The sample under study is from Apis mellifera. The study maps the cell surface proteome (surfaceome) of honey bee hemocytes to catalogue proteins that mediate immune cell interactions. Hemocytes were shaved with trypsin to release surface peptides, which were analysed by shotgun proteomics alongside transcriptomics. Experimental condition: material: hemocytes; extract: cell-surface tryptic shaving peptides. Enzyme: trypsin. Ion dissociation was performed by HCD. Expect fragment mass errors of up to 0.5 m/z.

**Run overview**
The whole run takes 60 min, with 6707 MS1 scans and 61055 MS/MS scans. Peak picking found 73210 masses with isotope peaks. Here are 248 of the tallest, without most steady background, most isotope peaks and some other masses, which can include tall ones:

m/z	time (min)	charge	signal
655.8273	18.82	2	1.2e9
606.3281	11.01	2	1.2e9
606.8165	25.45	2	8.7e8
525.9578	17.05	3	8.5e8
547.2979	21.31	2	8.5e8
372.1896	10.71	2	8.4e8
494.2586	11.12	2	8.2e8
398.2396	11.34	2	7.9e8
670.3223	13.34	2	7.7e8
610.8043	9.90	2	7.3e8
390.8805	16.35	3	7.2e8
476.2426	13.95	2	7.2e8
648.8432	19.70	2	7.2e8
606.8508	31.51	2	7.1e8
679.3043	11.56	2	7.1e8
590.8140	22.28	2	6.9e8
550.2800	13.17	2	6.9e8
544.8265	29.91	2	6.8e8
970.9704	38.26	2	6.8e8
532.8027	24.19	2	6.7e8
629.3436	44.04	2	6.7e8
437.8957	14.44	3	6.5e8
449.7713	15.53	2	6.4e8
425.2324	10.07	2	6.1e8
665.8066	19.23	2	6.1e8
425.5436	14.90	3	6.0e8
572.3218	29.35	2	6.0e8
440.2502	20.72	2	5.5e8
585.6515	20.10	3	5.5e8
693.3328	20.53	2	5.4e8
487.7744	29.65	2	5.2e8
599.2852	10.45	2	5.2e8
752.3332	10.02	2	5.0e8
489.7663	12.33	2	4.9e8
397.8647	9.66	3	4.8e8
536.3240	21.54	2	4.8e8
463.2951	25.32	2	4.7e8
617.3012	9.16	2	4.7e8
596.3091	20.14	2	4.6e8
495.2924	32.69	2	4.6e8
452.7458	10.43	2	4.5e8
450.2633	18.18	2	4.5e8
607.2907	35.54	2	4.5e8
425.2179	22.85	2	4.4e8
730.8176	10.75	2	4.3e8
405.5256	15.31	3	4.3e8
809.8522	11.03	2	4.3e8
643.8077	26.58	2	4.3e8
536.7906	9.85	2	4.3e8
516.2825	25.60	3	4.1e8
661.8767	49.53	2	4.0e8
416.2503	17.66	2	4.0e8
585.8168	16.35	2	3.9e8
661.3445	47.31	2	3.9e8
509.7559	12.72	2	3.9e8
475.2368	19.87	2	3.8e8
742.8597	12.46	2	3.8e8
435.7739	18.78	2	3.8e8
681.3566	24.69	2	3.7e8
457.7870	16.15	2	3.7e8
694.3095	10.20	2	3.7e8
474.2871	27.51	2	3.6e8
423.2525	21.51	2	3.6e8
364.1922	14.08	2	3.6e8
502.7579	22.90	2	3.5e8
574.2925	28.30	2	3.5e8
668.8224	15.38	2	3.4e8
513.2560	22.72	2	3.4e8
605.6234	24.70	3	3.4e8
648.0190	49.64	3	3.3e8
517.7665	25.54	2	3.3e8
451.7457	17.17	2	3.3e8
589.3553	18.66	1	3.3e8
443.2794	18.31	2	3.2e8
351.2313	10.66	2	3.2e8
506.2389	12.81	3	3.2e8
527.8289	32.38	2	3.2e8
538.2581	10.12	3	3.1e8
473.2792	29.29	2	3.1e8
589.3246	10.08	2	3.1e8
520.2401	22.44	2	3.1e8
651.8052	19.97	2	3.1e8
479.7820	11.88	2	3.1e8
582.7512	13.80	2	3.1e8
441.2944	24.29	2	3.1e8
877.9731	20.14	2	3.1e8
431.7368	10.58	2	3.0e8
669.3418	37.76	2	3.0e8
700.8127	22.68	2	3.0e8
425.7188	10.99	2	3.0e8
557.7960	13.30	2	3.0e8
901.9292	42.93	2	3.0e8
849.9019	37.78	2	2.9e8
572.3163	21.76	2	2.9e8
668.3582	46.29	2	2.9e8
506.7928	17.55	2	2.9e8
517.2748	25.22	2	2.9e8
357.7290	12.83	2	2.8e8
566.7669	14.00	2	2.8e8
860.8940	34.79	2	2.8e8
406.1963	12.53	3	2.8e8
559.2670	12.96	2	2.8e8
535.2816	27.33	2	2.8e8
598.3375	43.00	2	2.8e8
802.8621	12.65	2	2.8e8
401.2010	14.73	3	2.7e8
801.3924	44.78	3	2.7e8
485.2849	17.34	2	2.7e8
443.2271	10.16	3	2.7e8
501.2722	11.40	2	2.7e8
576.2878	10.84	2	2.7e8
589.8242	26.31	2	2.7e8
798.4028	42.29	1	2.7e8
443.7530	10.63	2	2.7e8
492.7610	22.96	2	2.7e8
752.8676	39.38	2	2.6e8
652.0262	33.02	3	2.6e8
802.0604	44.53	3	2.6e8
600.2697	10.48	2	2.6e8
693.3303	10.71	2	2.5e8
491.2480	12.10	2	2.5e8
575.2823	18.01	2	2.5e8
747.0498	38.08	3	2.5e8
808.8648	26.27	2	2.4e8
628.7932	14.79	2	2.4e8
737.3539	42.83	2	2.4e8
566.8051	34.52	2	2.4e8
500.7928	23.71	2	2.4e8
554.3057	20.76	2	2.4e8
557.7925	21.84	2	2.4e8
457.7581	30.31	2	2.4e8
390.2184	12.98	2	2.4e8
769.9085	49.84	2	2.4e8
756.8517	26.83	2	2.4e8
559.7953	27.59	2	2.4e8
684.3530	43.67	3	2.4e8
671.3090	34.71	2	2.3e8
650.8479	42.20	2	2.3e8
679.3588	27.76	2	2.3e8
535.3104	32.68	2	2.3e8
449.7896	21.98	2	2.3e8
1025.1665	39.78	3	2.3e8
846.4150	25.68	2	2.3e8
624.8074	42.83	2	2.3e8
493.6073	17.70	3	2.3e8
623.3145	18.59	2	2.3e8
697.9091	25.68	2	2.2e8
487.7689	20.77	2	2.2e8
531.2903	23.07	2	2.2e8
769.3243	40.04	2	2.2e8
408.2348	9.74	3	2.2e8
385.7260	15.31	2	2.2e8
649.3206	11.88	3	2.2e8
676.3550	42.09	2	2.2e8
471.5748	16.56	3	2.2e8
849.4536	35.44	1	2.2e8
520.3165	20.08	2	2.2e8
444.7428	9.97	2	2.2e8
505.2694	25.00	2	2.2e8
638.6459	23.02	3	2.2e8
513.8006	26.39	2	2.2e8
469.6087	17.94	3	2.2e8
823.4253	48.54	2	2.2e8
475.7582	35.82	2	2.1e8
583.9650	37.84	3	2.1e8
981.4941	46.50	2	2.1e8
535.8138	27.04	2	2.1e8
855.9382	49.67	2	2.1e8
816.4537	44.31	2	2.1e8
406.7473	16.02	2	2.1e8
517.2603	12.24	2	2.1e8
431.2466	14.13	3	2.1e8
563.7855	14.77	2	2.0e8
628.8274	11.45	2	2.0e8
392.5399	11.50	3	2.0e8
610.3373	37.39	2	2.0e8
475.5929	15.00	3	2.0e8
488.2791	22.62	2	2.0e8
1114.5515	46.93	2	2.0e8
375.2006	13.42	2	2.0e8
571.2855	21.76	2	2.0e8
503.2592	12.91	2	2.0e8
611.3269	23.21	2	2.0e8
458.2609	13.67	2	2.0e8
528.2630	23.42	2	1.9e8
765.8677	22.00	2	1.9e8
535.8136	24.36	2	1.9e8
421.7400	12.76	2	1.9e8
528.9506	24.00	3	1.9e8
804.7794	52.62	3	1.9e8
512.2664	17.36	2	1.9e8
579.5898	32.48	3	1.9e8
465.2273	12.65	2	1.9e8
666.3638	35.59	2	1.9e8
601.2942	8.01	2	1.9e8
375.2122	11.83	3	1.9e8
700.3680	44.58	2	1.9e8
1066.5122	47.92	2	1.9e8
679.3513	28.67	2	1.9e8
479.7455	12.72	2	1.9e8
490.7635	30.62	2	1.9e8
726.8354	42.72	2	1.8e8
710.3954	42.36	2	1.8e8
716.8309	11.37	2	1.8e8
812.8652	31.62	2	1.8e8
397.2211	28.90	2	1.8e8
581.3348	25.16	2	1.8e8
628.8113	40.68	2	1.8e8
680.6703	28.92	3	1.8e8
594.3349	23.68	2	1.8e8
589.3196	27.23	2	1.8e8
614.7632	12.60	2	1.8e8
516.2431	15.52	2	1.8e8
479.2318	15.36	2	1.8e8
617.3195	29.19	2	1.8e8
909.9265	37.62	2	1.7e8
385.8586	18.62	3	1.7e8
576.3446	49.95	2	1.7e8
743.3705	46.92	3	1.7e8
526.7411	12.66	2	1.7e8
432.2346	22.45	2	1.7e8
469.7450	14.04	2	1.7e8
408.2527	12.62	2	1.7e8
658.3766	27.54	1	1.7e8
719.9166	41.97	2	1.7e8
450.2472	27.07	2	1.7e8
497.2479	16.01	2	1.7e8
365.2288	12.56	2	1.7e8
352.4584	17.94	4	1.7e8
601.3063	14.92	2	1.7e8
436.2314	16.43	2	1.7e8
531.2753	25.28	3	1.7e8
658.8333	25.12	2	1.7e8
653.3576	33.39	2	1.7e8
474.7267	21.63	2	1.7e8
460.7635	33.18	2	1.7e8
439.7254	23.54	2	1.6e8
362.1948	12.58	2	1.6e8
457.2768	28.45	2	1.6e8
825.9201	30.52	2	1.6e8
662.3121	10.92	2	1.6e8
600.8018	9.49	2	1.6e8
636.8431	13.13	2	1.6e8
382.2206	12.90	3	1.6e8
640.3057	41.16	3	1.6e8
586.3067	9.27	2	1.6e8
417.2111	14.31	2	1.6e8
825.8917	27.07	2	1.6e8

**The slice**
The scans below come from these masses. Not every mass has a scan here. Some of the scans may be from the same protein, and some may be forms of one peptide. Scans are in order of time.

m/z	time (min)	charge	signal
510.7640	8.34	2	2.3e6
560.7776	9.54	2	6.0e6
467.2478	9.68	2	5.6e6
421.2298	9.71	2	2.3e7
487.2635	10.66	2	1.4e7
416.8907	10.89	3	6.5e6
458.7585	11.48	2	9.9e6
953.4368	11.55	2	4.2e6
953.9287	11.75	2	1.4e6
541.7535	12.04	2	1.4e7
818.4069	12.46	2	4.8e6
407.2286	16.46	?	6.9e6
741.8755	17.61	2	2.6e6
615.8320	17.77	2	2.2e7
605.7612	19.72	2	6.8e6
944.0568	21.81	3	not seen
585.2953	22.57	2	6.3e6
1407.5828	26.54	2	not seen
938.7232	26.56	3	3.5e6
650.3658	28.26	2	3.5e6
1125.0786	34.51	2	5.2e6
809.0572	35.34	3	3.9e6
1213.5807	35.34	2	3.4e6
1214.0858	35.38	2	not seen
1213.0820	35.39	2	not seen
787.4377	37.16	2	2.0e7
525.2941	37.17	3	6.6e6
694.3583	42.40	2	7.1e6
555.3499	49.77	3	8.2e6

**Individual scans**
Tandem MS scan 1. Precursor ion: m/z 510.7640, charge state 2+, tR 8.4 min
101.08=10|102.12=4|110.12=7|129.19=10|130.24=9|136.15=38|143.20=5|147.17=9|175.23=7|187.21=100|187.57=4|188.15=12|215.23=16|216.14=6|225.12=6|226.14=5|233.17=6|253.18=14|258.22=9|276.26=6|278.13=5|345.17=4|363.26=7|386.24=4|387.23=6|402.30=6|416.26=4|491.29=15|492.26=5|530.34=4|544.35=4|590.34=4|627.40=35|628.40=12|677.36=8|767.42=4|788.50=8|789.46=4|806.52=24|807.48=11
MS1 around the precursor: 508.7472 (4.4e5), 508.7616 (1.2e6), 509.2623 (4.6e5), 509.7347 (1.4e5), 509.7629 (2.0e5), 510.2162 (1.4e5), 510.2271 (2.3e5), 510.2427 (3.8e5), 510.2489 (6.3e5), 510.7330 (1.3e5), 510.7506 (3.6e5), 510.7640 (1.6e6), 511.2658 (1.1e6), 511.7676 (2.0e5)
Labelled peaks:
  187.21 a2
  806.52 y7
  215.23 b2
  491.29 y4
  807.48 y7 M+1
  129.19 y1-H2O
  147.17 y1
  258.22 y2-H2O
  677.36 y6
  788.50 y7-H2O
  387.23 y3-NH3
  276.26 y2
  492.26 y4 M+1
  530.34 b5
  386.24 y3-H2O
  590.34 y5
Plausible peptides:
- TIESVSQEK (0.99)
Source protein: Enolase-phosphatase E1 (LOC411809, A0A7M7L4F2)

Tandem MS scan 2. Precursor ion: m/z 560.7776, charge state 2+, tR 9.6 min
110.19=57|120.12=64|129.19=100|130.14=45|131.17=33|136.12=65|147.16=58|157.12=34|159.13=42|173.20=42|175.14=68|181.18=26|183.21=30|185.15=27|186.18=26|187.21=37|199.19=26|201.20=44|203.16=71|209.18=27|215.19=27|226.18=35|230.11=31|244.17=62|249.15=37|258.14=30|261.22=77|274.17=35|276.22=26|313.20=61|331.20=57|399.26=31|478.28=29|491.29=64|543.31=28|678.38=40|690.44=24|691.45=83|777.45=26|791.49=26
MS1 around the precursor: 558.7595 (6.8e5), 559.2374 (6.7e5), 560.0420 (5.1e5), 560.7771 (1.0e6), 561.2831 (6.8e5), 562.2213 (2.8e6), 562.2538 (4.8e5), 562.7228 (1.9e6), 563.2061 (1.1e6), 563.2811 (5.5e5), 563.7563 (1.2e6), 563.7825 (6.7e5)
Labelled peaks:
  129.19 y1-H2O
  691.45 y6
  261.22 y2
  203.16 b2
  175.14 a2
  491.29 y4
  313.20 b3-H2O
  147.16 y1
  331.20 b3
  185.15 b2-H2O
Plausible peptides:
- SDQVSITENK (0.99)
Source protein: Enolase-phosphatase E1 (LOC411809, A0A7M7L4F2)

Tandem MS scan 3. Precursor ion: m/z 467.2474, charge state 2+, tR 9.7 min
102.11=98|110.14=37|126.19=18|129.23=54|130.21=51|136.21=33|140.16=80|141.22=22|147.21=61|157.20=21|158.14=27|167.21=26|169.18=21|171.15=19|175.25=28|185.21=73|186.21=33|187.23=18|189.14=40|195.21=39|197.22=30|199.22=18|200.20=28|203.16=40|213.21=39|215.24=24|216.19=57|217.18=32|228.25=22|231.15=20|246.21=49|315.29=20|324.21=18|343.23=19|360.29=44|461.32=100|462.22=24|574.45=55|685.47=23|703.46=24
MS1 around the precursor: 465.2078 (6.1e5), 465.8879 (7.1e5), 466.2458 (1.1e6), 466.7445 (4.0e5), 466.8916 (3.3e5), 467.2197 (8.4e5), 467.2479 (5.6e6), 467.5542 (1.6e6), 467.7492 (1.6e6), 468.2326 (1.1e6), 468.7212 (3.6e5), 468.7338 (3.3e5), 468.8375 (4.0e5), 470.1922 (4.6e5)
Labelled peaks:
  461.32 y4
  102.11 a1
  147.21 y1
  574.45 y5
  129.23 y1-H2O
  246.21 y2
  360.29 y3
  203.16 a2
  213.21 b2-H2O
  462.22 y4 M+1
  703.46 y6
  685.47 y6-H2O
  228.25 y2-H2O
  231.15 b2
Plausible peptides:
- ETELTNVK (0.99)
Source protein: Enolase-phosphatase E1 (LOC411809, A0A7M7L4F2)

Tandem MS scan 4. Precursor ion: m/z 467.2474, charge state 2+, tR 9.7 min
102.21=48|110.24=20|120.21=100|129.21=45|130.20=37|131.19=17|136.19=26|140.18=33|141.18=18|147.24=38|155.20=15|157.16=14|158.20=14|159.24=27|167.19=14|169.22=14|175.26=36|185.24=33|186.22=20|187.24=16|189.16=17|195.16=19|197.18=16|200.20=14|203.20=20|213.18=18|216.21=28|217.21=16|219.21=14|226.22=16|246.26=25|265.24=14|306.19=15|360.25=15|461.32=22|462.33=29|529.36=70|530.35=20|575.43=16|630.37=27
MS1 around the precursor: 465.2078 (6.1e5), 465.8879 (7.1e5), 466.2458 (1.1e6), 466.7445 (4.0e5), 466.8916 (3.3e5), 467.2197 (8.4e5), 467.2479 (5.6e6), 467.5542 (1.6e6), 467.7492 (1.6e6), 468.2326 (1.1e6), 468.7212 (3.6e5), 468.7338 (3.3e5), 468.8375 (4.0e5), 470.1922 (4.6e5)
Same precursor as scan 3 and at about the same time. Recurring here: that scan's y1, y2 and y4.
Labelled peaks:
  102.21 a1
  129.21 y1-H2O
  147.24 y1
  246.26 y2
  461.32 y4
  203.20 a2
  213.18 b2-H2O
  360.25 y3 or b3
Plausible peptides:
- ETELTNVK (0.95)
Source protein: Enolase-phosphatase E1 (LOC411809, A0A7M7L4F2)

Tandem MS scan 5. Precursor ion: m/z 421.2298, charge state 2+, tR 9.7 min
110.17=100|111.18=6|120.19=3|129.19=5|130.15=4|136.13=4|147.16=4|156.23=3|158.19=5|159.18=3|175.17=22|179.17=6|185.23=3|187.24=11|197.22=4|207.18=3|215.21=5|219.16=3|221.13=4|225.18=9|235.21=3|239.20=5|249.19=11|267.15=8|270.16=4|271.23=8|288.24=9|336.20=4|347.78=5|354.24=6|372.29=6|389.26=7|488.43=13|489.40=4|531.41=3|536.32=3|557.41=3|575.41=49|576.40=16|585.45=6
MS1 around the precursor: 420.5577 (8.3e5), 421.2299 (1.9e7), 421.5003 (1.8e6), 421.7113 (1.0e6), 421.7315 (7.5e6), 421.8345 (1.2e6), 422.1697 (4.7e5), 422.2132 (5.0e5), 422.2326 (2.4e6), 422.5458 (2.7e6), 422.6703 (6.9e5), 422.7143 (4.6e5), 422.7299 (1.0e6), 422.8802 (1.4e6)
Labelled peaks:
  110.17 H immonium
  575.41 y5
  175.17 y1
  576.40 y5 M+1
  488.43 y4
  249.19 b2-H2O
  288.24 y2
  271.23 y2-NH3
  267.15 b2
  389.26 y3
  354.24 b3
  372.29 y3-NH3
  158.19 y1-NH3
  239.20 a2
  130.15 b1
  336.20 b3-H2O
  489.40 y4 M+1
  557.41 y5-H2O
  536.32 b5-H2O
Plausible peptides:
- (+42.01)-SHSVTIR (0.99)
Source protein: Uncharacterized protein LOC726696 (726696, A0A7M7FZ72)

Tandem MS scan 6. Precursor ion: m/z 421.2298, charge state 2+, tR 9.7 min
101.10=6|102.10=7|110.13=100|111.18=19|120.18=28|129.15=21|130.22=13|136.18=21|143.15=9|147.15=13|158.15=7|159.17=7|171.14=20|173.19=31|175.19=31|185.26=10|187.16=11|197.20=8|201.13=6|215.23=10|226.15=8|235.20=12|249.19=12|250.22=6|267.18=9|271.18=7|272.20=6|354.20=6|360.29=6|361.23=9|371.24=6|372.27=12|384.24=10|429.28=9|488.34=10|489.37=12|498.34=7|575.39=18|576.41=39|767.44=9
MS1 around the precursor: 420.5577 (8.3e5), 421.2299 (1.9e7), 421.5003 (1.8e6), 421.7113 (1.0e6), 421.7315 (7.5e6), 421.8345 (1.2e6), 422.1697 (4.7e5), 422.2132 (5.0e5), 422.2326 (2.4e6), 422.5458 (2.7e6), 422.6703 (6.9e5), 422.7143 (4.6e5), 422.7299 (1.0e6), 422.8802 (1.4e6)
Same precursor as scan 5 and at about the same time. Shared peaks include scan 5's b2, b3, y1, y4 and y5.
Labelled peaks:
  110.13 H immonium
  175.19 y1
  575.39 y5
  372.27 y3-NH3
  249.19 b2-H2O
  488.34 y4
  267.18 b2
  271.18 y2-NH3
  102.10 a1
  158.15 y1-NH3
  371.24 y3-H2O
  354.20 b3
Plausible peptides:
- (+42.01)-SHSVTIR (0.99)
Source protein: Uncharacterized protein LOC726696 (726696, A0A7M7FZ72)

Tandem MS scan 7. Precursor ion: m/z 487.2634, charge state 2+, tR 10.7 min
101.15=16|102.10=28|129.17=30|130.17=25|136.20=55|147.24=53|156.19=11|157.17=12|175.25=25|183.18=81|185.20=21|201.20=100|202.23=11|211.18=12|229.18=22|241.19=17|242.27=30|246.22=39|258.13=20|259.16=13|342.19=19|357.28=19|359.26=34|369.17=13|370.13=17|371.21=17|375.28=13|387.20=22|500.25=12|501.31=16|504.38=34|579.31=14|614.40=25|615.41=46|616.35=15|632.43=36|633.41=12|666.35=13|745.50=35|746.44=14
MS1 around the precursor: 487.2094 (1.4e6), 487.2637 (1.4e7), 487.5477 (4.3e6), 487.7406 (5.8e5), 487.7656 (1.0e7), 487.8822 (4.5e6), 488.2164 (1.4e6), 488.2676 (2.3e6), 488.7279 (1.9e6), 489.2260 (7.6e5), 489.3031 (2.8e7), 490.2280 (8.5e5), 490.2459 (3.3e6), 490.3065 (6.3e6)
Labelled peaks:
  201.20 a2
  147.24 y1
  615.41 y5-NH3
  246.22 y2
  632.43 y5
  745.50 y6
  504.38 y4
  129.17 y1-H2O
  102.10 a1
  614.40 y5-H2O
  229.18 b2
  357.28 y3-H2O
  342.19 b3
  616.35 y5-NH3 M+1
  746.44 y6 M+1
  375.28 y3
  633.41 y5 M+1
  211.18 b2-H2O
Plausible peptides:
- EVIQEEVK (0.99)
Source protein: Enolase-phosphatase E1 (LOC411809, A0A7M7L4F2)

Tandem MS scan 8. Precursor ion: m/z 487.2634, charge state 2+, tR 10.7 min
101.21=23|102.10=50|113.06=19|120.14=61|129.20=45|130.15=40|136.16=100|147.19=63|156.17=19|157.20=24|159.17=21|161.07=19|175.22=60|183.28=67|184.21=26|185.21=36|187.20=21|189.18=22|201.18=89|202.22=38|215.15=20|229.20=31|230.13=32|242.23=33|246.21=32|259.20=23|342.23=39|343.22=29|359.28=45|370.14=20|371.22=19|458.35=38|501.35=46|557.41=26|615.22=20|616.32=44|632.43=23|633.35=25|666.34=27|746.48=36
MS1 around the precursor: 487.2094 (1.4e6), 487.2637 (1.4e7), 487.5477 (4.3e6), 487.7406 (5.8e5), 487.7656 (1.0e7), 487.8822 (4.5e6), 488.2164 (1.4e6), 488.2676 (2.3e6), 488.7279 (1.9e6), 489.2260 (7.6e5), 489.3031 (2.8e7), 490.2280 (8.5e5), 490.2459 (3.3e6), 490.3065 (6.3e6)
The same precursor as scan 7 and at about the same time. The peaks in common include that scan's b2, b3, y1, y2 and y5.
Labelled peaks:
  201.18 a2
  147.19 y1
  102.10 a1
  129.20 y1-H2O
  342.23 b3
  246.21 y2
  229.20 b2
  632.43 y5
Plausible peptides:
- EVIQEEVK (0.90)
Source protein: Enolase-phosphatase E1 (LOC411809, A0A7M7L4F2)

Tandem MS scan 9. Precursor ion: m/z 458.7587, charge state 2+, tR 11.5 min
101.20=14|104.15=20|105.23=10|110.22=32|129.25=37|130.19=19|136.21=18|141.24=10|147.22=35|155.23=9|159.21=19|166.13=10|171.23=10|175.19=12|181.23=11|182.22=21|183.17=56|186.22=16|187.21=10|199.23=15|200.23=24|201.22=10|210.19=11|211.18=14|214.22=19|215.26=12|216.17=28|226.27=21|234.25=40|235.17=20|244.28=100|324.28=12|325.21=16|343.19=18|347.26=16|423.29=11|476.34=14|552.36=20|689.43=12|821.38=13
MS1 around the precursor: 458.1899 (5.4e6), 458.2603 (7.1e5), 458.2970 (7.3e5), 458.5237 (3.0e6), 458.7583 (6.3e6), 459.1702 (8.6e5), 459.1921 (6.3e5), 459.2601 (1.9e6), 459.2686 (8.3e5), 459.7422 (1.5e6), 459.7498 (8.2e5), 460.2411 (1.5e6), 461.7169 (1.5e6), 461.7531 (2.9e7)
Labelled peaks:
  234.25 y2
  129.25 y1-H2O
  147.22 y1
  216.17 y2-H2O
  200.23 a2
  552.36 b5-H2O
  347.26 y3
  325.21 b3-NH3
  476.34 y4
  101.20 a1
  211.18 b2-NH3
  689.43 y6
  324.28 b3-H2O
  423.29 b4-H2O
  210.19 b2-H2O
Plausible peptides:
- QVNVEISK (0.99)
Source protein: Enolase-phosphatase E1 (LOC411809, A0A7M7L4F2)

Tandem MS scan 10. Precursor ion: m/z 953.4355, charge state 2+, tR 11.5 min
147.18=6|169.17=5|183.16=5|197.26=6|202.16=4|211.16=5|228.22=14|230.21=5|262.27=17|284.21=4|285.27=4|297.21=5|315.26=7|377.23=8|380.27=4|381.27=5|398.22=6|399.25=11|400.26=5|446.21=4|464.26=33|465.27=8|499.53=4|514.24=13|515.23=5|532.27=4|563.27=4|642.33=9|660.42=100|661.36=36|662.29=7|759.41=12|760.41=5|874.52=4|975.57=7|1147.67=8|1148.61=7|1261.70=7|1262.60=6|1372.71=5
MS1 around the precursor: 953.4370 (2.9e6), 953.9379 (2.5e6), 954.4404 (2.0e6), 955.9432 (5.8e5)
Labelled peaks:
  660.42 y6
  661.36 y6 M+1
  464.26 y4
  262.27 y2
  228.22 b2
  759.41 b7 or y7
  399.25 b4-NH3
  642.33 y6-H2O
  465.27 y4 M+1
  377.23 y3
  315.26 b3
  1261.70 y12
  975.57 y9
  1262.60 y12 M+1
  398.22 b4-H2O
  147.18 y1
  297.21 b3-H2O
  211.16 b2-NH3
  1372.71 y13-NH3
  563.27 y5
  446.21 y4-H2O
  874.52 y8
Plausible peptides:
- LNSTTQNGDTDVPVSDDK (0.99)
Source protein: Enolase-phosphatase E1 (LOC411809, A0A7M7L4F2)

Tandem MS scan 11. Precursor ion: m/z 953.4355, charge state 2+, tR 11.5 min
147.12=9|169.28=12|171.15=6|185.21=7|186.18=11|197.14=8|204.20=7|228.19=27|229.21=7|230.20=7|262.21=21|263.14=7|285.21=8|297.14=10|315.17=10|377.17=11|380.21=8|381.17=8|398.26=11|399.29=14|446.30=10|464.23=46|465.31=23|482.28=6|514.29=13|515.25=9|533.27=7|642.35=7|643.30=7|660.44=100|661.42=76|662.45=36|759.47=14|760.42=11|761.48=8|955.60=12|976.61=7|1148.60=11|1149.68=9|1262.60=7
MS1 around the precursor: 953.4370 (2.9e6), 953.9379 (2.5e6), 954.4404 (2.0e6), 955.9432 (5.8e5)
The same precursor as scan 10 and at about the same time. The peaks in common include that scan's b2, b3, y1, y2, y3, y4 and y6.
Labelled peaks:
  660.44 y6
  464.23 y4
  228.19 b2
  262.21 y2
  399.29 b4-NH3
  759.47 y7 or b7
  398.26 b4-H2O
  377.17 y3
  315.17 b3
  446.30 y4-H2O
  297.14 b3-H2O
  147.12 y1
  642.35 y6-H2O
Plausible peptides:
- LNSTTQNGDTDVPVSDDK (0.90)
Source protein: Enolase-phosphatase E1 (LOC411809, A0A7M7L4F2)

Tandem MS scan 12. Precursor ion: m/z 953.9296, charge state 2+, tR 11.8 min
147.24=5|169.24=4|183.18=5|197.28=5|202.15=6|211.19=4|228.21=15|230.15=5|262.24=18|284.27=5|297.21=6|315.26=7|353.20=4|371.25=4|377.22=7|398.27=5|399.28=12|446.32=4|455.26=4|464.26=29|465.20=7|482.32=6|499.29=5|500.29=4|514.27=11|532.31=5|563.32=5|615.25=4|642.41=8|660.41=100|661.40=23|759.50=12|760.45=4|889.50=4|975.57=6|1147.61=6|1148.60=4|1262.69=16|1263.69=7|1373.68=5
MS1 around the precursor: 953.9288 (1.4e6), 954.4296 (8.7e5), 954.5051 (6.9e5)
Against scan 10, this peptide measures about 0.99 Da heavier. Recurring here: that scan's b3, y1, y2, y3, y4, y5, y6 and y9.
Labelled peaks:
  660.41 y6
  464.26 y4
  661.40 y6 M+1
  262.24 y2
  1262.69 y12
  228.21 b2
  759.50 y7
  399.28 b4-NH3
  642.41 y6-H2O
  377.22 y3
  1263.69 y12 M+1
  465.20 y4 M+1
  315.26 b3
  1147.61 y11
  297.21 b3-H2O
  975.57 y9
  147.24 y1
  1373.68 y13-NH3
  499.29 b5-H2O
  398.27 b4-H2O
  563.32 y5
  211.19 b2-NH3
  1148.60 b11
  446.32 y4-H2O
  760.45 b7
Plausible peptides:
- LNSTTQN(+0.98)GDTDVPVSDDK (0.95)
Source protein: Enolase-phosphatase E1 (LOC411809, A0A7M7L4F2)

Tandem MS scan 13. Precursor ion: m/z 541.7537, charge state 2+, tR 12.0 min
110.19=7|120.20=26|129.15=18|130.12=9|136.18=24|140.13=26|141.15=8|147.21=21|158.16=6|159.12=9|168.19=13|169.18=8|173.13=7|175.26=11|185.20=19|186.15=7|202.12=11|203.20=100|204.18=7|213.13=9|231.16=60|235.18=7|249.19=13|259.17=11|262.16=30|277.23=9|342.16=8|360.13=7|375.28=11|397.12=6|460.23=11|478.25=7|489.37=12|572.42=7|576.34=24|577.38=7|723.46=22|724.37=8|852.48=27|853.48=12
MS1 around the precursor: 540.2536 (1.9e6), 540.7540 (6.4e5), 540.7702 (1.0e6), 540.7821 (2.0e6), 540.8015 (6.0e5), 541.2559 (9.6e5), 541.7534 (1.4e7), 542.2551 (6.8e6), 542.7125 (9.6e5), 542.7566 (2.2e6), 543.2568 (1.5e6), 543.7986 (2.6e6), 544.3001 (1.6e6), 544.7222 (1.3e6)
Labelled peaks:
  203.20 a2
  231.16 b2
  262.16 y2
  852.48 y7
  120.20 F immonium
  576.34 y5 or b5-H2O
  723.46 y6
  147.21 y1
  129.15 y1-H2O
  489.37 y4
  853.48 y7 M+1
  375.28 y3
  213.13 b2-H2O
  724.37 y6 M+1
  342.16 b3-H2O
  360.13 b3
Plausible peptides:
- TEEFSNIDK (0.99)
Source protein: Enolase-phosphatase E1 (LOC411809, A0A7M7L4F2)

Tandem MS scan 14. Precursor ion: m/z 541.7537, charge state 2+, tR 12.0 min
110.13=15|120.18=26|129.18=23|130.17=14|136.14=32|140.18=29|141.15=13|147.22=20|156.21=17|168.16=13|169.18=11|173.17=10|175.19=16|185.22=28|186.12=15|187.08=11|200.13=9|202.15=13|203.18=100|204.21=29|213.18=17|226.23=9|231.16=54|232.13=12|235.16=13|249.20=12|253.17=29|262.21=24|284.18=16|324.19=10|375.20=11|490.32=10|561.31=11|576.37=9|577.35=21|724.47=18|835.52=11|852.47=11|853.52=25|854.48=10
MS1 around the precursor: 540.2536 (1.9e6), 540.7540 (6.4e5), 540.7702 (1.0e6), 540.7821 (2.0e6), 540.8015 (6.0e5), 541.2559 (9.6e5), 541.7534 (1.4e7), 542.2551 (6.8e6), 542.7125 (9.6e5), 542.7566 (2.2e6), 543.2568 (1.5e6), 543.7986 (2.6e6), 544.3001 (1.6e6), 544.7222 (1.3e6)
The same precursor as scan 13 and at about the same time. Shared peaks include scan 13's b2, y1, y2, y3 and y7.
Labelled peaks:
  203.18 a2
  231.16 b2
  120.18 F immonium
  262.21 y2
  129.18 y1-H2O
  147.22 y1
  213.18 b2-H2O
  835.52 y7-NH3
  852.47 y7
  375.20 y3
  576.37 y5
Plausible peptides:
- TEEFSNIDK (0.99)
Source protein: Enolase-phosphatase E1 (LOC411809, A0A7M7L4F2)

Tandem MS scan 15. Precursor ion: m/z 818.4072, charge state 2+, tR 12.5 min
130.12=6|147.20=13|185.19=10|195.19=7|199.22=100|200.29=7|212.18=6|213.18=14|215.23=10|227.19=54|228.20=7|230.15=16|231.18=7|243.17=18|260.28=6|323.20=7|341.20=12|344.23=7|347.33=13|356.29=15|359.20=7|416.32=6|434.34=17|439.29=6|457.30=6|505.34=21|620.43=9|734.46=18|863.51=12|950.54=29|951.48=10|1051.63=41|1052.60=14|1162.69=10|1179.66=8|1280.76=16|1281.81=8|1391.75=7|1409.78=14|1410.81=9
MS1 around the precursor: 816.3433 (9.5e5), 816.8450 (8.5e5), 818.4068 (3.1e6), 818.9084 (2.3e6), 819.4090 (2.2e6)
Labelled peaks:
  199.22 a2
  227.19 b2
  1051.63 y10
  950.54 y9
  505.34 y5
  734.46 y7
  243.17 y2-NH3
  434.34 y4
  1280.76 y12
  356.29 b3
  1052.60 y10 M+1
  1409.78 y13
  347.33 y3
  147.20 y1
  863.51 y8
  1162.69 y11-NH3
  951.48 y9 M+1
  620.43 y6
  1410.81 y13 M+1
  1281.81 y12 M+1
  1179.66 y11
  1391.75 y13-H2O
  439.29 b4-H2O
  457.30 b4
  130.12 y1-NH3
  416.32 y4-H2O
  260.28 y2
Plausible peptides:
- IIETQTSENDASSIK (0.99)
Source protein: Enolase-phosphatase E1 (LOC411809, A0A7M7L4F2)

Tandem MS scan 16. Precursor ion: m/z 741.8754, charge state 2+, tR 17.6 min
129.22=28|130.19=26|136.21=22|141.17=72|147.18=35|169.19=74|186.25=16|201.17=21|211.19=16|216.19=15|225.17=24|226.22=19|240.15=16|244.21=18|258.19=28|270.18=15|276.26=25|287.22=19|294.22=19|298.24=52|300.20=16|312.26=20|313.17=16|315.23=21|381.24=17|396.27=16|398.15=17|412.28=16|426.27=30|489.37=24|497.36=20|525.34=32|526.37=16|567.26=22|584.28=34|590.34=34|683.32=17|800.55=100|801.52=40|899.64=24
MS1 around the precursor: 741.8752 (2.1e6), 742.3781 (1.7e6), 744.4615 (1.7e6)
Labelled peaks:
  800.55 y7
  169.19 b2
  141.17 a2
  298.24 b3
  801.52 y7 M+1
  147.18 y1
  590.34 y5
  584.28 b6
  258.19 y2-H2O
  129.22 y1-H2O
  276.26 y2
  489.37 y4
  899.64 y8
  567.26 b6-NH3
  683.32 b7
  412.28 b4
  270.18 a3
Plausible peptides:
- PAENGDVPLTNVEK (0.99)
Source protein: Enolase-phosphatase E1 (LOC411809, A0A7M7L4F2)

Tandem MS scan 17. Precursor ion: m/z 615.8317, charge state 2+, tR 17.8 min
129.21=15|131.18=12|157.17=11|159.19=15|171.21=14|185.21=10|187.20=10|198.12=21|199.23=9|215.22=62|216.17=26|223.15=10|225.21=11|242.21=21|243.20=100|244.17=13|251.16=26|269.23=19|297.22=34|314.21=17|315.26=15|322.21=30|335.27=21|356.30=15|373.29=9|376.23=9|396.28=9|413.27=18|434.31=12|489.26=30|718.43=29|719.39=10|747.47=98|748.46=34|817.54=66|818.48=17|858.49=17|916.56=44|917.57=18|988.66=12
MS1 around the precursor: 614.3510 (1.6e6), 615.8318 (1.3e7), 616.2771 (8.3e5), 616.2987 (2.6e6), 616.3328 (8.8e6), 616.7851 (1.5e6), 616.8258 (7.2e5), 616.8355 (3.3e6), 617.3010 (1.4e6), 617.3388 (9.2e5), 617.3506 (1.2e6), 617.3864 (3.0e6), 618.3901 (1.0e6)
Labelled peaks:
  243.20 b2
  747.47 y7
  215.22 a2
  748.46 y7 M+1
  335.27 y3
  858.49 y8-NH3
  356.30 b3
  129.21 y1-H2O
  988.66 y9
  434.31 y4
  225.21 b2-H2O
Plausible peptides:
- IELQPSEVSTK (0.99)
Source protein: Enolase-phosphatase E1 (LOC411809, A0A7M7L4F2)

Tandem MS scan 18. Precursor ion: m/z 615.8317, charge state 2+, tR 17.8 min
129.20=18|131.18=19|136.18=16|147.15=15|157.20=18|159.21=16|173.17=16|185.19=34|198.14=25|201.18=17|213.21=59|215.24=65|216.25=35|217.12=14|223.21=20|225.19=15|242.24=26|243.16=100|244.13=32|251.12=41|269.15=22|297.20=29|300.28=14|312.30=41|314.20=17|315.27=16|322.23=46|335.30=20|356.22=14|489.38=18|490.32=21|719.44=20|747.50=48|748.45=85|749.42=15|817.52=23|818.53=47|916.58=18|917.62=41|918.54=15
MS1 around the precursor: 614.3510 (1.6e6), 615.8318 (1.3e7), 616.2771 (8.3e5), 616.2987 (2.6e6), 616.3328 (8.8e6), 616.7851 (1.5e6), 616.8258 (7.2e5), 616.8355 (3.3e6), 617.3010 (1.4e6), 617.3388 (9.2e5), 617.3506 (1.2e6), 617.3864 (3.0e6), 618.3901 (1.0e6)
The same precursor as scan 17 and at about the same time. Shared peaks include scan 17's b2, b3, y3 and y7.
Labelled peaks:
  243.16 b2
  215.24 a2
  747.50 y7
  335.30 y3
  129.20 y1-H2O
  225.19 b2-H2O
  147.15 y1
  356.22 b3
Plausible peptides:
- IELQPSEVSTK (0.98)
Source protein: Enolase-phosphatase E1 (LOC411809, A0A7M7L4F2)

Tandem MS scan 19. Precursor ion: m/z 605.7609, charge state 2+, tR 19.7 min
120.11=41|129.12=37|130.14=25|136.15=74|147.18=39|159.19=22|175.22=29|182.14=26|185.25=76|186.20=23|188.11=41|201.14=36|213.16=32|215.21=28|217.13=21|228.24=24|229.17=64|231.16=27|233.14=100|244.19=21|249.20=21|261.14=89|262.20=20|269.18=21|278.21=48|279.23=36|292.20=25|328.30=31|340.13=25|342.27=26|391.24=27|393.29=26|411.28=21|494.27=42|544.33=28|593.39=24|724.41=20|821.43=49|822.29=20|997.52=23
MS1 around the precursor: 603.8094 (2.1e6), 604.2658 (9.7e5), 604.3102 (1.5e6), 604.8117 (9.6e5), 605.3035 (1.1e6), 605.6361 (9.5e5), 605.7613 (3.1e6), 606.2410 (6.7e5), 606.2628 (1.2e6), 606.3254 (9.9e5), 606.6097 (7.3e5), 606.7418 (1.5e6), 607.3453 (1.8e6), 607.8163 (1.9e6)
Labelled peaks:
  233.14 a2
  261.14 b2
  821.43 y7
  278.21 y2
  494.27 y4
  147.18 y1
  129.12 y1-H2O
  393.29 y3
  593.39 y5
  411.28 y7^2
  822.29 y7 M+1
  724.41 y6
Plausible peptides:
- MEEPMVTDMK (0.99)
Source protein: Enolase-phosphatase E1 (LOC411809, A0A7M7L4F2)

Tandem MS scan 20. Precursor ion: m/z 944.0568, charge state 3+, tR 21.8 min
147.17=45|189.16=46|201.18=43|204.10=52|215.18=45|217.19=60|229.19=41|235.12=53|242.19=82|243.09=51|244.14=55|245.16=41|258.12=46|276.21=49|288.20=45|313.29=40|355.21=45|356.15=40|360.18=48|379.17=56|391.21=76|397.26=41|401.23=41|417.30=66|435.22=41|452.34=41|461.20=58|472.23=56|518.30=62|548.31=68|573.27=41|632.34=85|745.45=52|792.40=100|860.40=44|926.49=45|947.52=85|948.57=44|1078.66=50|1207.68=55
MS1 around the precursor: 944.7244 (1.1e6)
Labelled peaks:
  632.34 y5
  947.52 y8
  391.21 b4
  518.30 y4
  472.23 b5-H2O
  1207.68 y10
  745.45 y6
  1078.66 y9
  276.21 y2 or b3
  189.16 b2
  147.17 y1
  860.40 y7
  948.57 y8 M+1
Plausible peptides:
- STSDVNEPM(+15.99)DTSEDVEMSDINNQEK (0.85)
Source protein: Enolase-phosphatase E1 (LOC411809, A0A7M7L4F2)

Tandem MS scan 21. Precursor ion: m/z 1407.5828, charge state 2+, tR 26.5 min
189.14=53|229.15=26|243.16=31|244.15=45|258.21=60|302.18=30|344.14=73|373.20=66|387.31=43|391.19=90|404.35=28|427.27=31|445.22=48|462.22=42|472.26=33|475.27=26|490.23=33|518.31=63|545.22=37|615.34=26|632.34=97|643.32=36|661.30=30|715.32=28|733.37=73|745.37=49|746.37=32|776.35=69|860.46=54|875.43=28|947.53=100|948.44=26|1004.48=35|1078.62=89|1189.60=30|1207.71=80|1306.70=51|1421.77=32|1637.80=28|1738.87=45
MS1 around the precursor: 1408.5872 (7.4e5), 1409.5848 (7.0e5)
Compared with scan 20, the neutral mass is about 16.00 Da lighter. Shared peaks include that scan's b4, y4, y5, y6, y7, y8, y9 and y10.
Labelled peaks:
  947.53 y8
  632.34 y5
  391.19 b4
  1078.62 y9
  1207.71 y10
  733.37 b7
  373.20 b4-H2O
  518.31 y4
  258.21 b3-H2O or y2-H2O
  860.46 y7
  189.14 b2
  1306.70 y11
  745.37 y6
  1738.87 y15
  462.22 a5
  490.23 b5
  472.26 b5-H2O
  1421.77 y12
  1189.60 y10-H2O
  1637.80 y14
  715.32 b7-H2O
  404.35 y3
  948.44 y8 M+1
  615.34 y5-NH3
Plausible peptides:
- STSDVNEPMDTSEDVEMSDINNQEK (0.99)
Source protein: Enolase-phosphatase E1 (LOC411809, A0A7M7L4F2)

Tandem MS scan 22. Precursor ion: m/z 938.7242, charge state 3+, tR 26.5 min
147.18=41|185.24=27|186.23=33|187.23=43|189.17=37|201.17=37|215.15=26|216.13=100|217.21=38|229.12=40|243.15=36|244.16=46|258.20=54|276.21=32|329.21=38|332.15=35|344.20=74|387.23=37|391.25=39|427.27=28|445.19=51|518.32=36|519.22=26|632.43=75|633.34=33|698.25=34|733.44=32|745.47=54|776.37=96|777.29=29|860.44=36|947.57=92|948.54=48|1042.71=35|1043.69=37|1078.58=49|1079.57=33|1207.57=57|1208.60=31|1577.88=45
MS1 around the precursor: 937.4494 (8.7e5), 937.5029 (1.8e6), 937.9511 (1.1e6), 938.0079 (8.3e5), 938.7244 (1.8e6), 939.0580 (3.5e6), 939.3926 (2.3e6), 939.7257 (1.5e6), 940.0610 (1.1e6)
Same neutral mass as scan 21, at another charge and at about the same time. The peaks in common include that scan's b7, y4, y5, y6, y7, y8, y9 and y10.
Labelled peaks:
  947.57 y8
  632.43 y5
  1207.57 y10
  258.20 b3-H2O or y2-H2O
  745.47 y6
  1078.58 y9
  948.54 y8 M+1
  147.18 y1
  391.25 b4
  189.17 b2
  518.32 y4
  860.44 y7
  1079.57 y9 M+1
  633.34 y5 M+1
  733.44 b7
  276.21 y2 or b3
  1208.60 y10 M+1
Plausible peptides:
- STSDVNEPMDTSEDVEMSDINNQEK (0.99)
Source protein: Enolase-phosphatase E1 (LOC411809, A0A7M7L4F2)

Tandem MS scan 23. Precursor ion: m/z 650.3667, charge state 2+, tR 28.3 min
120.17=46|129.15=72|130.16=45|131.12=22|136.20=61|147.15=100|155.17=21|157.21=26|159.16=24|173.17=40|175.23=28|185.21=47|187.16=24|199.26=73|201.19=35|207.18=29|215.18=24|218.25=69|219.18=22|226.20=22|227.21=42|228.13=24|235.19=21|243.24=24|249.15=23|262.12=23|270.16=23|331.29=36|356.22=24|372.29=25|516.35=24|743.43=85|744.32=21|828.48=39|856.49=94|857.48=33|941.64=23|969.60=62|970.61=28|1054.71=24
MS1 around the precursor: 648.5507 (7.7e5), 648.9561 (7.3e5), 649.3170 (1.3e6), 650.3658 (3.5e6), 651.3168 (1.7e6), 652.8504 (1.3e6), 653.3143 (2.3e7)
Labelled peaks:
  147.15 y1
  856.49 b7
  743.43 b6
  129.15 y1-H2O
  218.25 y2
  969.60 b8
  331.29 y3
  857.48 b7 M+1
  970.61 b8 M+1
  372.29 b6^2
  1054.71 a9
  516.35 b4
  744.32 b6 M+1
Plausible peptides:
- ERDDINILLAK (0.95)
Source protein: Uncharacterized protein LOC100576592 isoform X1 (LOC100576592, A0A7M7SRZ4)

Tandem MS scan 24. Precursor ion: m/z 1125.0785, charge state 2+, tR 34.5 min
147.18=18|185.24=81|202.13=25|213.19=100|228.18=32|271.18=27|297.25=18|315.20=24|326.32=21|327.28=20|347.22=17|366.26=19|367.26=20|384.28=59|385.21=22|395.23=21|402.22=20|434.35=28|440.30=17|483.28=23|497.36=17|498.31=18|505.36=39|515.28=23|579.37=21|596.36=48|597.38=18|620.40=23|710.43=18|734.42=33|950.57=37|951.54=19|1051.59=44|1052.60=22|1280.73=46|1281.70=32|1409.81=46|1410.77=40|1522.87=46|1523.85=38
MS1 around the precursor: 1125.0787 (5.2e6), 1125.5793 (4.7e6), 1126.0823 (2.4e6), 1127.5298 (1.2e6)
Compared with scan 15, this peptide measures about 613.34 Da heavier. Shared peaks include scan 15's y4, y5, y6, y7, y9, y10, y12 and y13.
Labelled peaks:
  213.19 b2
  185.24 a2
  596.36 b6-H2O
  1522.87 y14
  1409.81 y13
  1280.73 y12
  1051.59 y10
  1410.77 y13 M+1
  505.36 y5
  1523.85 y14 M+1
  950.57 y9
  734.42 y7
  1281.70 y12 M+1
  434.35 y4
  620.40 y6
  1052.60 y10 M+1
  326.32 b3
  710.43 b7-NH3
  147.18 y1
  440.30 b4
  347.22 y3
Plausible peptides:
- IVINSSIIETQTSENDASSIK (0.99)
Source protein: Enolase-phosphatase E1 (LOC411809, A0A7M7L4F2)

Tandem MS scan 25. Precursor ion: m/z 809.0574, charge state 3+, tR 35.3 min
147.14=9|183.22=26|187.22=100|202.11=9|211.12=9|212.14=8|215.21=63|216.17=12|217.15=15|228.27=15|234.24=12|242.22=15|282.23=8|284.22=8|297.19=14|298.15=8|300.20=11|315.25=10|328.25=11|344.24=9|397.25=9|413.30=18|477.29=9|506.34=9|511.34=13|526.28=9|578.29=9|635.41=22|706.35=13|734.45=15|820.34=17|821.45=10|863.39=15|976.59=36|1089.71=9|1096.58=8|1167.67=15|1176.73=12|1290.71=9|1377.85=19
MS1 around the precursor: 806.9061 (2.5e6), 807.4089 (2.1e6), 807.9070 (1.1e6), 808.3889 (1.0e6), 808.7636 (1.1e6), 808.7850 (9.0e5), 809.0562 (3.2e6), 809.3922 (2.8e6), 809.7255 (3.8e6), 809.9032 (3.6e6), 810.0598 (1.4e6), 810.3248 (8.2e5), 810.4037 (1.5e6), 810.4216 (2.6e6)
Labelled peaks:
  187.22 a2
  215.21 b2
  635.41 y6
  413.30 b4-H2O
  820.34 y8
  217.15 y2-NH3
  706.35 y7
  234.24 y2
  821.45 y8 M+1
  477.29 y4
  147.14 y1
  344.24 b3
  526.28 b5-H2O
  578.29 y5
  1096.58 b21^2
Plausible peptides:
- TIESISETLTSNDTLNAGTNESK (0.90)
Source protein: Enolase-phosphatase E1 (LOC411809, A0A7M7L4F2)

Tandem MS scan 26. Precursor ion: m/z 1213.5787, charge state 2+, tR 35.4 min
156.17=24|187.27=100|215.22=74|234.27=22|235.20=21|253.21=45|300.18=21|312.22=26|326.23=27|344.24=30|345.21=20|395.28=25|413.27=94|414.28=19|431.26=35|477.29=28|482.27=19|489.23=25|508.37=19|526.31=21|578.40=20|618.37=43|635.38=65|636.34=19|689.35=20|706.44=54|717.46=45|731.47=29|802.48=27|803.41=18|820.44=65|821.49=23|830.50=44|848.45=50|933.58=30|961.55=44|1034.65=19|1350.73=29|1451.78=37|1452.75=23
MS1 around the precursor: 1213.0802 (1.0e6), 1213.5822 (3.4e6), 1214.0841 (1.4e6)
Labelled peaks:
  187.27 a2
  413.27 b4-H2O
  215.22 b2
  635.38 y6
  820.44 y8
  706.44 y7
  618.37 y6-NH3
  1451.78 y14
  431.26 b4
  933.58 y9
  344.24 b3
  1350.73 y13
  477.29 y4
  326.23 b3-H2O
  802.48 y8-H2O
  821.49 y8 M+1
  1452.75 y14 M+1
  234.27 y2
  526.31 b5-H2O
  689.35 y7-NH3
  578.40 y5
  636.34 y6 M+1
  414.28 b4-H2O M+1
  1034.65 y10
Plausible peptides:
- TIESISETLTSNDTLNAGTNESK via the M+1 peak (0.85)
Source protein: Enolase-phosphatase E1 (LOC411809, A0A7M7L4F2)

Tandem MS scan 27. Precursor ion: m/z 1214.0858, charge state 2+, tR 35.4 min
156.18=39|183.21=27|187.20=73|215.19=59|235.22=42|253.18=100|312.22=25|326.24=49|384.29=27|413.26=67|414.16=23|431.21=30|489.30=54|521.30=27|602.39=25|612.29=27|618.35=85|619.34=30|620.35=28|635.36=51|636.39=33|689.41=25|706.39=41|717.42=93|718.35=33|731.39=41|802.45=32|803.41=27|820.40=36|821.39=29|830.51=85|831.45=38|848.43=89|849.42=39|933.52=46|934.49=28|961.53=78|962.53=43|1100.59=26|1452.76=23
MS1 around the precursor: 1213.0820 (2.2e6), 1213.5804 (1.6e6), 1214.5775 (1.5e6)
Labelled peaks:
  618.35 y6-NH3
  187.20 a2
  413.26 b4-H2O
  215.19 b2
  635.36 y6
  326.24 b3-H2O
  933.52 y9
  706.39 y7
  820.40 y8
  802.45 y8-H2O
  619.34 y6-NH3 M+1
  431.21 b4
  934.49 y9 M+1
  689.41 y7-NH3
  414.16 b4-H2O M+1
Plausible peptides:
- TIESISETLTSNDTLNAGTNESK via the M+2 peak (0.90)
Source protein: Enolase-phosphatase E1 (LOC411809, A0A7M7L4F2)

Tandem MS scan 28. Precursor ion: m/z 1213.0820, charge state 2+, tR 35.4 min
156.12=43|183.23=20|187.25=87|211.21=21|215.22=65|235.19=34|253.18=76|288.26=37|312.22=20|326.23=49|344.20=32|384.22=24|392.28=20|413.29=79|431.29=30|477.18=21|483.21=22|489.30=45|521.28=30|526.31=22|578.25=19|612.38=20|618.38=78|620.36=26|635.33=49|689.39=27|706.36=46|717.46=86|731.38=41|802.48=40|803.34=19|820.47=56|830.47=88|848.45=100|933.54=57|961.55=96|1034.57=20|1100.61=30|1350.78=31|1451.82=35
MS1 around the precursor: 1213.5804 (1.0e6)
The same neutral mass as scan 25, in a different charge state and at about the same time. Recurring here: that scan's b2, b3, y4, y5, y6, y7 and y8.
Labelled peaks:
  187.25 a2
  413.29 b4-H2O
  618.38 y6-NH3
  215.22 b2
  933.54 y9
  820.47 y8
  326.23 b3-H2O
  635.33 y6
  706.36 y7
  802.48 y8-H2O
  1451.82 y14
  344.20 b3
  1350.78 y13
  431.29 b4
  689.39 y7-NH3
  526.31 b5-H2O
  477.18 y4
  1034.57 y10
  578.25 y5
  803.34 y8-H2O M+1
Plausible peptides:
- TIESISETLTSNDTLNAGTNESK (0.99)
Source protein: Enolase-phosphatase E1 (LOC411809, A0A7M7L4F2)

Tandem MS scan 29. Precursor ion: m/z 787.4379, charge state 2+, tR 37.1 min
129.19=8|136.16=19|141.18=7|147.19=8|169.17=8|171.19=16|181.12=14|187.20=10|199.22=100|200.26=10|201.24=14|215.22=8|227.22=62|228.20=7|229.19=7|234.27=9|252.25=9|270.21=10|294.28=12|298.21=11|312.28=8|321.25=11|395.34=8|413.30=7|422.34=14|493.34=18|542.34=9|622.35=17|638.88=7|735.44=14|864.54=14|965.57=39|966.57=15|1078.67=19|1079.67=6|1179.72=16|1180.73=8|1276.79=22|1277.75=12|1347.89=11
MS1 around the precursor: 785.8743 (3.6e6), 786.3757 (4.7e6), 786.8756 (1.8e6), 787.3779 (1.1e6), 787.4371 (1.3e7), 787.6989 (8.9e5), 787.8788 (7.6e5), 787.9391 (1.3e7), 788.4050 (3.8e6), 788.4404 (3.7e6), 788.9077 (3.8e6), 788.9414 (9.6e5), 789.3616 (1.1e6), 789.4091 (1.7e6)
Labelled peaks:
  199.22 a2
  227.22 b2
  965.57 y9
  1276.79 y12
  1078.67 y10
  493.34 y5
  622.35 y6
  1179.72 y11
  966.57 y9 M+1
  422.34 y4
  735.44 y7
  864.54 y8
  1277.75 y12 M+1
  321.25 y3
  1347.89 y13
  298.21 b3
  270.21 a3
  234.27 y2
  1180.73 y11 M+1
  147.19 y1
  129.19 y1-H2O
  395.34 b4
  638.88 y12^2
  1079.67 y10 M+1
Plausible peptides:
- IIAPTITELEATSSK (0.99)
Source protein: Enolase-phosphatase E1 (LOC411809, A0A7M7L4F2)

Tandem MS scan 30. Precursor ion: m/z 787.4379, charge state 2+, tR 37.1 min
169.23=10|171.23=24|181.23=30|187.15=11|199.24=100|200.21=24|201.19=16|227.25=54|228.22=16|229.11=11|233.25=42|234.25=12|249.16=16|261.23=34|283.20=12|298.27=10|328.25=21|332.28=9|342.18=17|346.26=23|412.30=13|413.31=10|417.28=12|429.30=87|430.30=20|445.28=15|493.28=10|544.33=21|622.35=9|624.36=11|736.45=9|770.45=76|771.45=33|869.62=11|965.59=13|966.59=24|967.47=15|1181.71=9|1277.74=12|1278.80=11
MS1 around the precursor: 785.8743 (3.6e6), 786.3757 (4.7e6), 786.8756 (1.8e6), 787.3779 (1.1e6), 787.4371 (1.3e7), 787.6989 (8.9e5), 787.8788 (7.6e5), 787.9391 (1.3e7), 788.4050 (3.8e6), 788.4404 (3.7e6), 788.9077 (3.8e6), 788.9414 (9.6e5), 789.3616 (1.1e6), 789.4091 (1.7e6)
The same precursor as scan 29 and at about the same time. The peaks in common include scan 29's b2, b3, y5, y6 and y9.
Labelled peaks:
  199.24 a2
  227.25 b2
  965.59 y9
  493.28 y5
  298.27 b3
  622.35 y6
Plausible peptides:
- IIAPTITELEATSSK (0.90)
Source protein: Enolase-phosphatase E1 (LOC411809, A0A7M7L4F2)

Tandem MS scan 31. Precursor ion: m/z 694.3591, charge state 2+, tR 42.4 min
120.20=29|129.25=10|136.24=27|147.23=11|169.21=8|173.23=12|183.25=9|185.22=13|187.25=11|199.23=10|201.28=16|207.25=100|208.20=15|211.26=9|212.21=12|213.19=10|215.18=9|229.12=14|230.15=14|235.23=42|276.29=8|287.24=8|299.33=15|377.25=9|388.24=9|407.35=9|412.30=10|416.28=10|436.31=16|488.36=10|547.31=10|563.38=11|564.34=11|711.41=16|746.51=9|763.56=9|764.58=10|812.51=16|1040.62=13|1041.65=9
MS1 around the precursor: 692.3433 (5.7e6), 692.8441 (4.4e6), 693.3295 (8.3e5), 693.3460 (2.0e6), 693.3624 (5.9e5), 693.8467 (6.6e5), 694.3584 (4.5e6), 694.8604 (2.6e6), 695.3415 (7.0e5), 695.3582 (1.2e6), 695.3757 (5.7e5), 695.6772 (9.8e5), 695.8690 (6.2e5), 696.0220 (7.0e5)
Labelled peaks:
  207.25 a2
  235.23 b2
  120.20 F immonium
  436.31 y4
  711.41 y6
  812.51 y7
  1040.62 y9
  564.34 y5
  147.23 y1
  129.25 y1-H2O
  547.31 y5-NH3
  1041.65 y9 M+1
Plausible peptides:
- SFLDLTFQTSTK (0.99)
Source protein: Enolase-phosphatase E1 (LOC411809, A0A7M7L4F2)

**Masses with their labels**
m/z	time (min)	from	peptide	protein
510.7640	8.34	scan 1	TIESVSQEK	Enolase-phosphatase E1 (A0A7M7L4F2)
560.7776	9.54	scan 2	SDQVSITENK	Enolase-phosphatase E1 (A0A7M7L4F2)
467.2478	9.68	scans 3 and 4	ETELTNVK	Enolase-phosphatase E1 (A0A7M7L4F2)
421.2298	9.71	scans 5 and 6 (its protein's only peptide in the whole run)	(+42.01)-SHSVTIR	Uncharacterized protein LOC726696 (A0A7M7FZ72) (rests on one peptide)
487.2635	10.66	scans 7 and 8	EVIQEEVK	Enolase-phosphatase E1 (A0A7M7L4F2)
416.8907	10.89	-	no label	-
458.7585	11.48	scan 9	QVNVEISK	Enolase-phosphatase E1 (A0A7M7L4F2)
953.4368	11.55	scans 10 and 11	LNSTTQNGDTDVPVSDDK	Enolase-phosphatase E1 (A0A7M7L4F2)
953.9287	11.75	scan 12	LNSTTQN(+0.98)GDTDVPVSDDK	Enolase-phosphatase E1 (A0A7M7L4F2)
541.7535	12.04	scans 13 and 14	TEEFSNIDK	Enolase-phosphatase E1 (A0A7M7L4F2)
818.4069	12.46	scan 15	IIETQTSENDASSIK	Enolase-phosphatase E1 (A0A7M7L4F2)
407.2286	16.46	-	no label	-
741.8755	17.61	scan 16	PAENGDVPLTNVEK	Enolase-phosphatase E1 (A0A7M7L4F2)
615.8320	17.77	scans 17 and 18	IELQPSEVSTK	Enolase-phosphatase E1 (A0A7M7L4F2)
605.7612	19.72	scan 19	MEEPMVTDMK	Enolase-phosphatase E1 (A0A7M7L4F2)
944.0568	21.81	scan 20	STSDVNEPM(+15.99)DTSEDVEMSDINNQEK	Enolase-phosphatase E1 (A0A7M7L4F2)
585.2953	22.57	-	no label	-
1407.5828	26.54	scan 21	STSDVNEPMDTSEDVEMSDINNQEK	Enolase-phosphatase E1 (A0A7M7L4F2)
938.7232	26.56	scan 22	STSDVNEPMDTSEDVEMSDINNQEK	Enolase-phosphatase E1 (A0A7M7L4F2)
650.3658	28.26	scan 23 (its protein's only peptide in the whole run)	ERDDINILLAK	Uncharacterized protein LOC100576592 isoform X1 (A0A7M7SRZ4) (rests on one peptide)
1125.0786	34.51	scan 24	IVINSSIIETQTSENDASSIK	Enolase-phosphatase E1 (A0A7M7L4F2)
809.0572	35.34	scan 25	TIESISETLTSNDTLNAGTNESK	Enolase-phosphatase E1 (A0A7M7L4F2)
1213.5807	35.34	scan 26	TIESISETLTSNDTLNAGTNESK via the M+1 peak	Enolase-phosphatase E1 (A0A7M7L4F2)
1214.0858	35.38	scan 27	TIESISETLTSNDTLNAGTNESK via the M+2 peak	Enolase-phosphatase E1 (A0A7M7L4F2)
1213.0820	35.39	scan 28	TIESISETLTSNDTLNAGTNESK	Enolase-phosphatase E1 (A0A7M7L4F2)
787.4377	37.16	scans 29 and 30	IIAPTITELEATSSK	Enolase-phosphatase E1 (A0A7M7L4F2)
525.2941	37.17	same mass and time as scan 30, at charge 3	IIAPTITELEATSSK	Enolase-phosphatase E1 (A0A7M7L4F2)
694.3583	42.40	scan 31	SFLDLTFQTSTK	Enolase-phosphatase E1 (A0A7M7L4F2)
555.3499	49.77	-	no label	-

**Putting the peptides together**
- Scans 1, 2, 3, 4, 7, 8, 9, 10, 11, 12, 13, 14, 15, 16, 17, 18, 19, 20, 21, 22, 24, 25, 26, 27, 28, 29, 30 and 31: 16 peptides of Enolase-phosphatase E1 (LOC411809, A0A7M7L4F2). These scans cover residues 254-265, 281-305, 314-321, 339-348, 364-374, 417-439, 442-460, 474-482, 510-530, 542-570, 592-599, 619-626 and 656-673 of its 743 residues.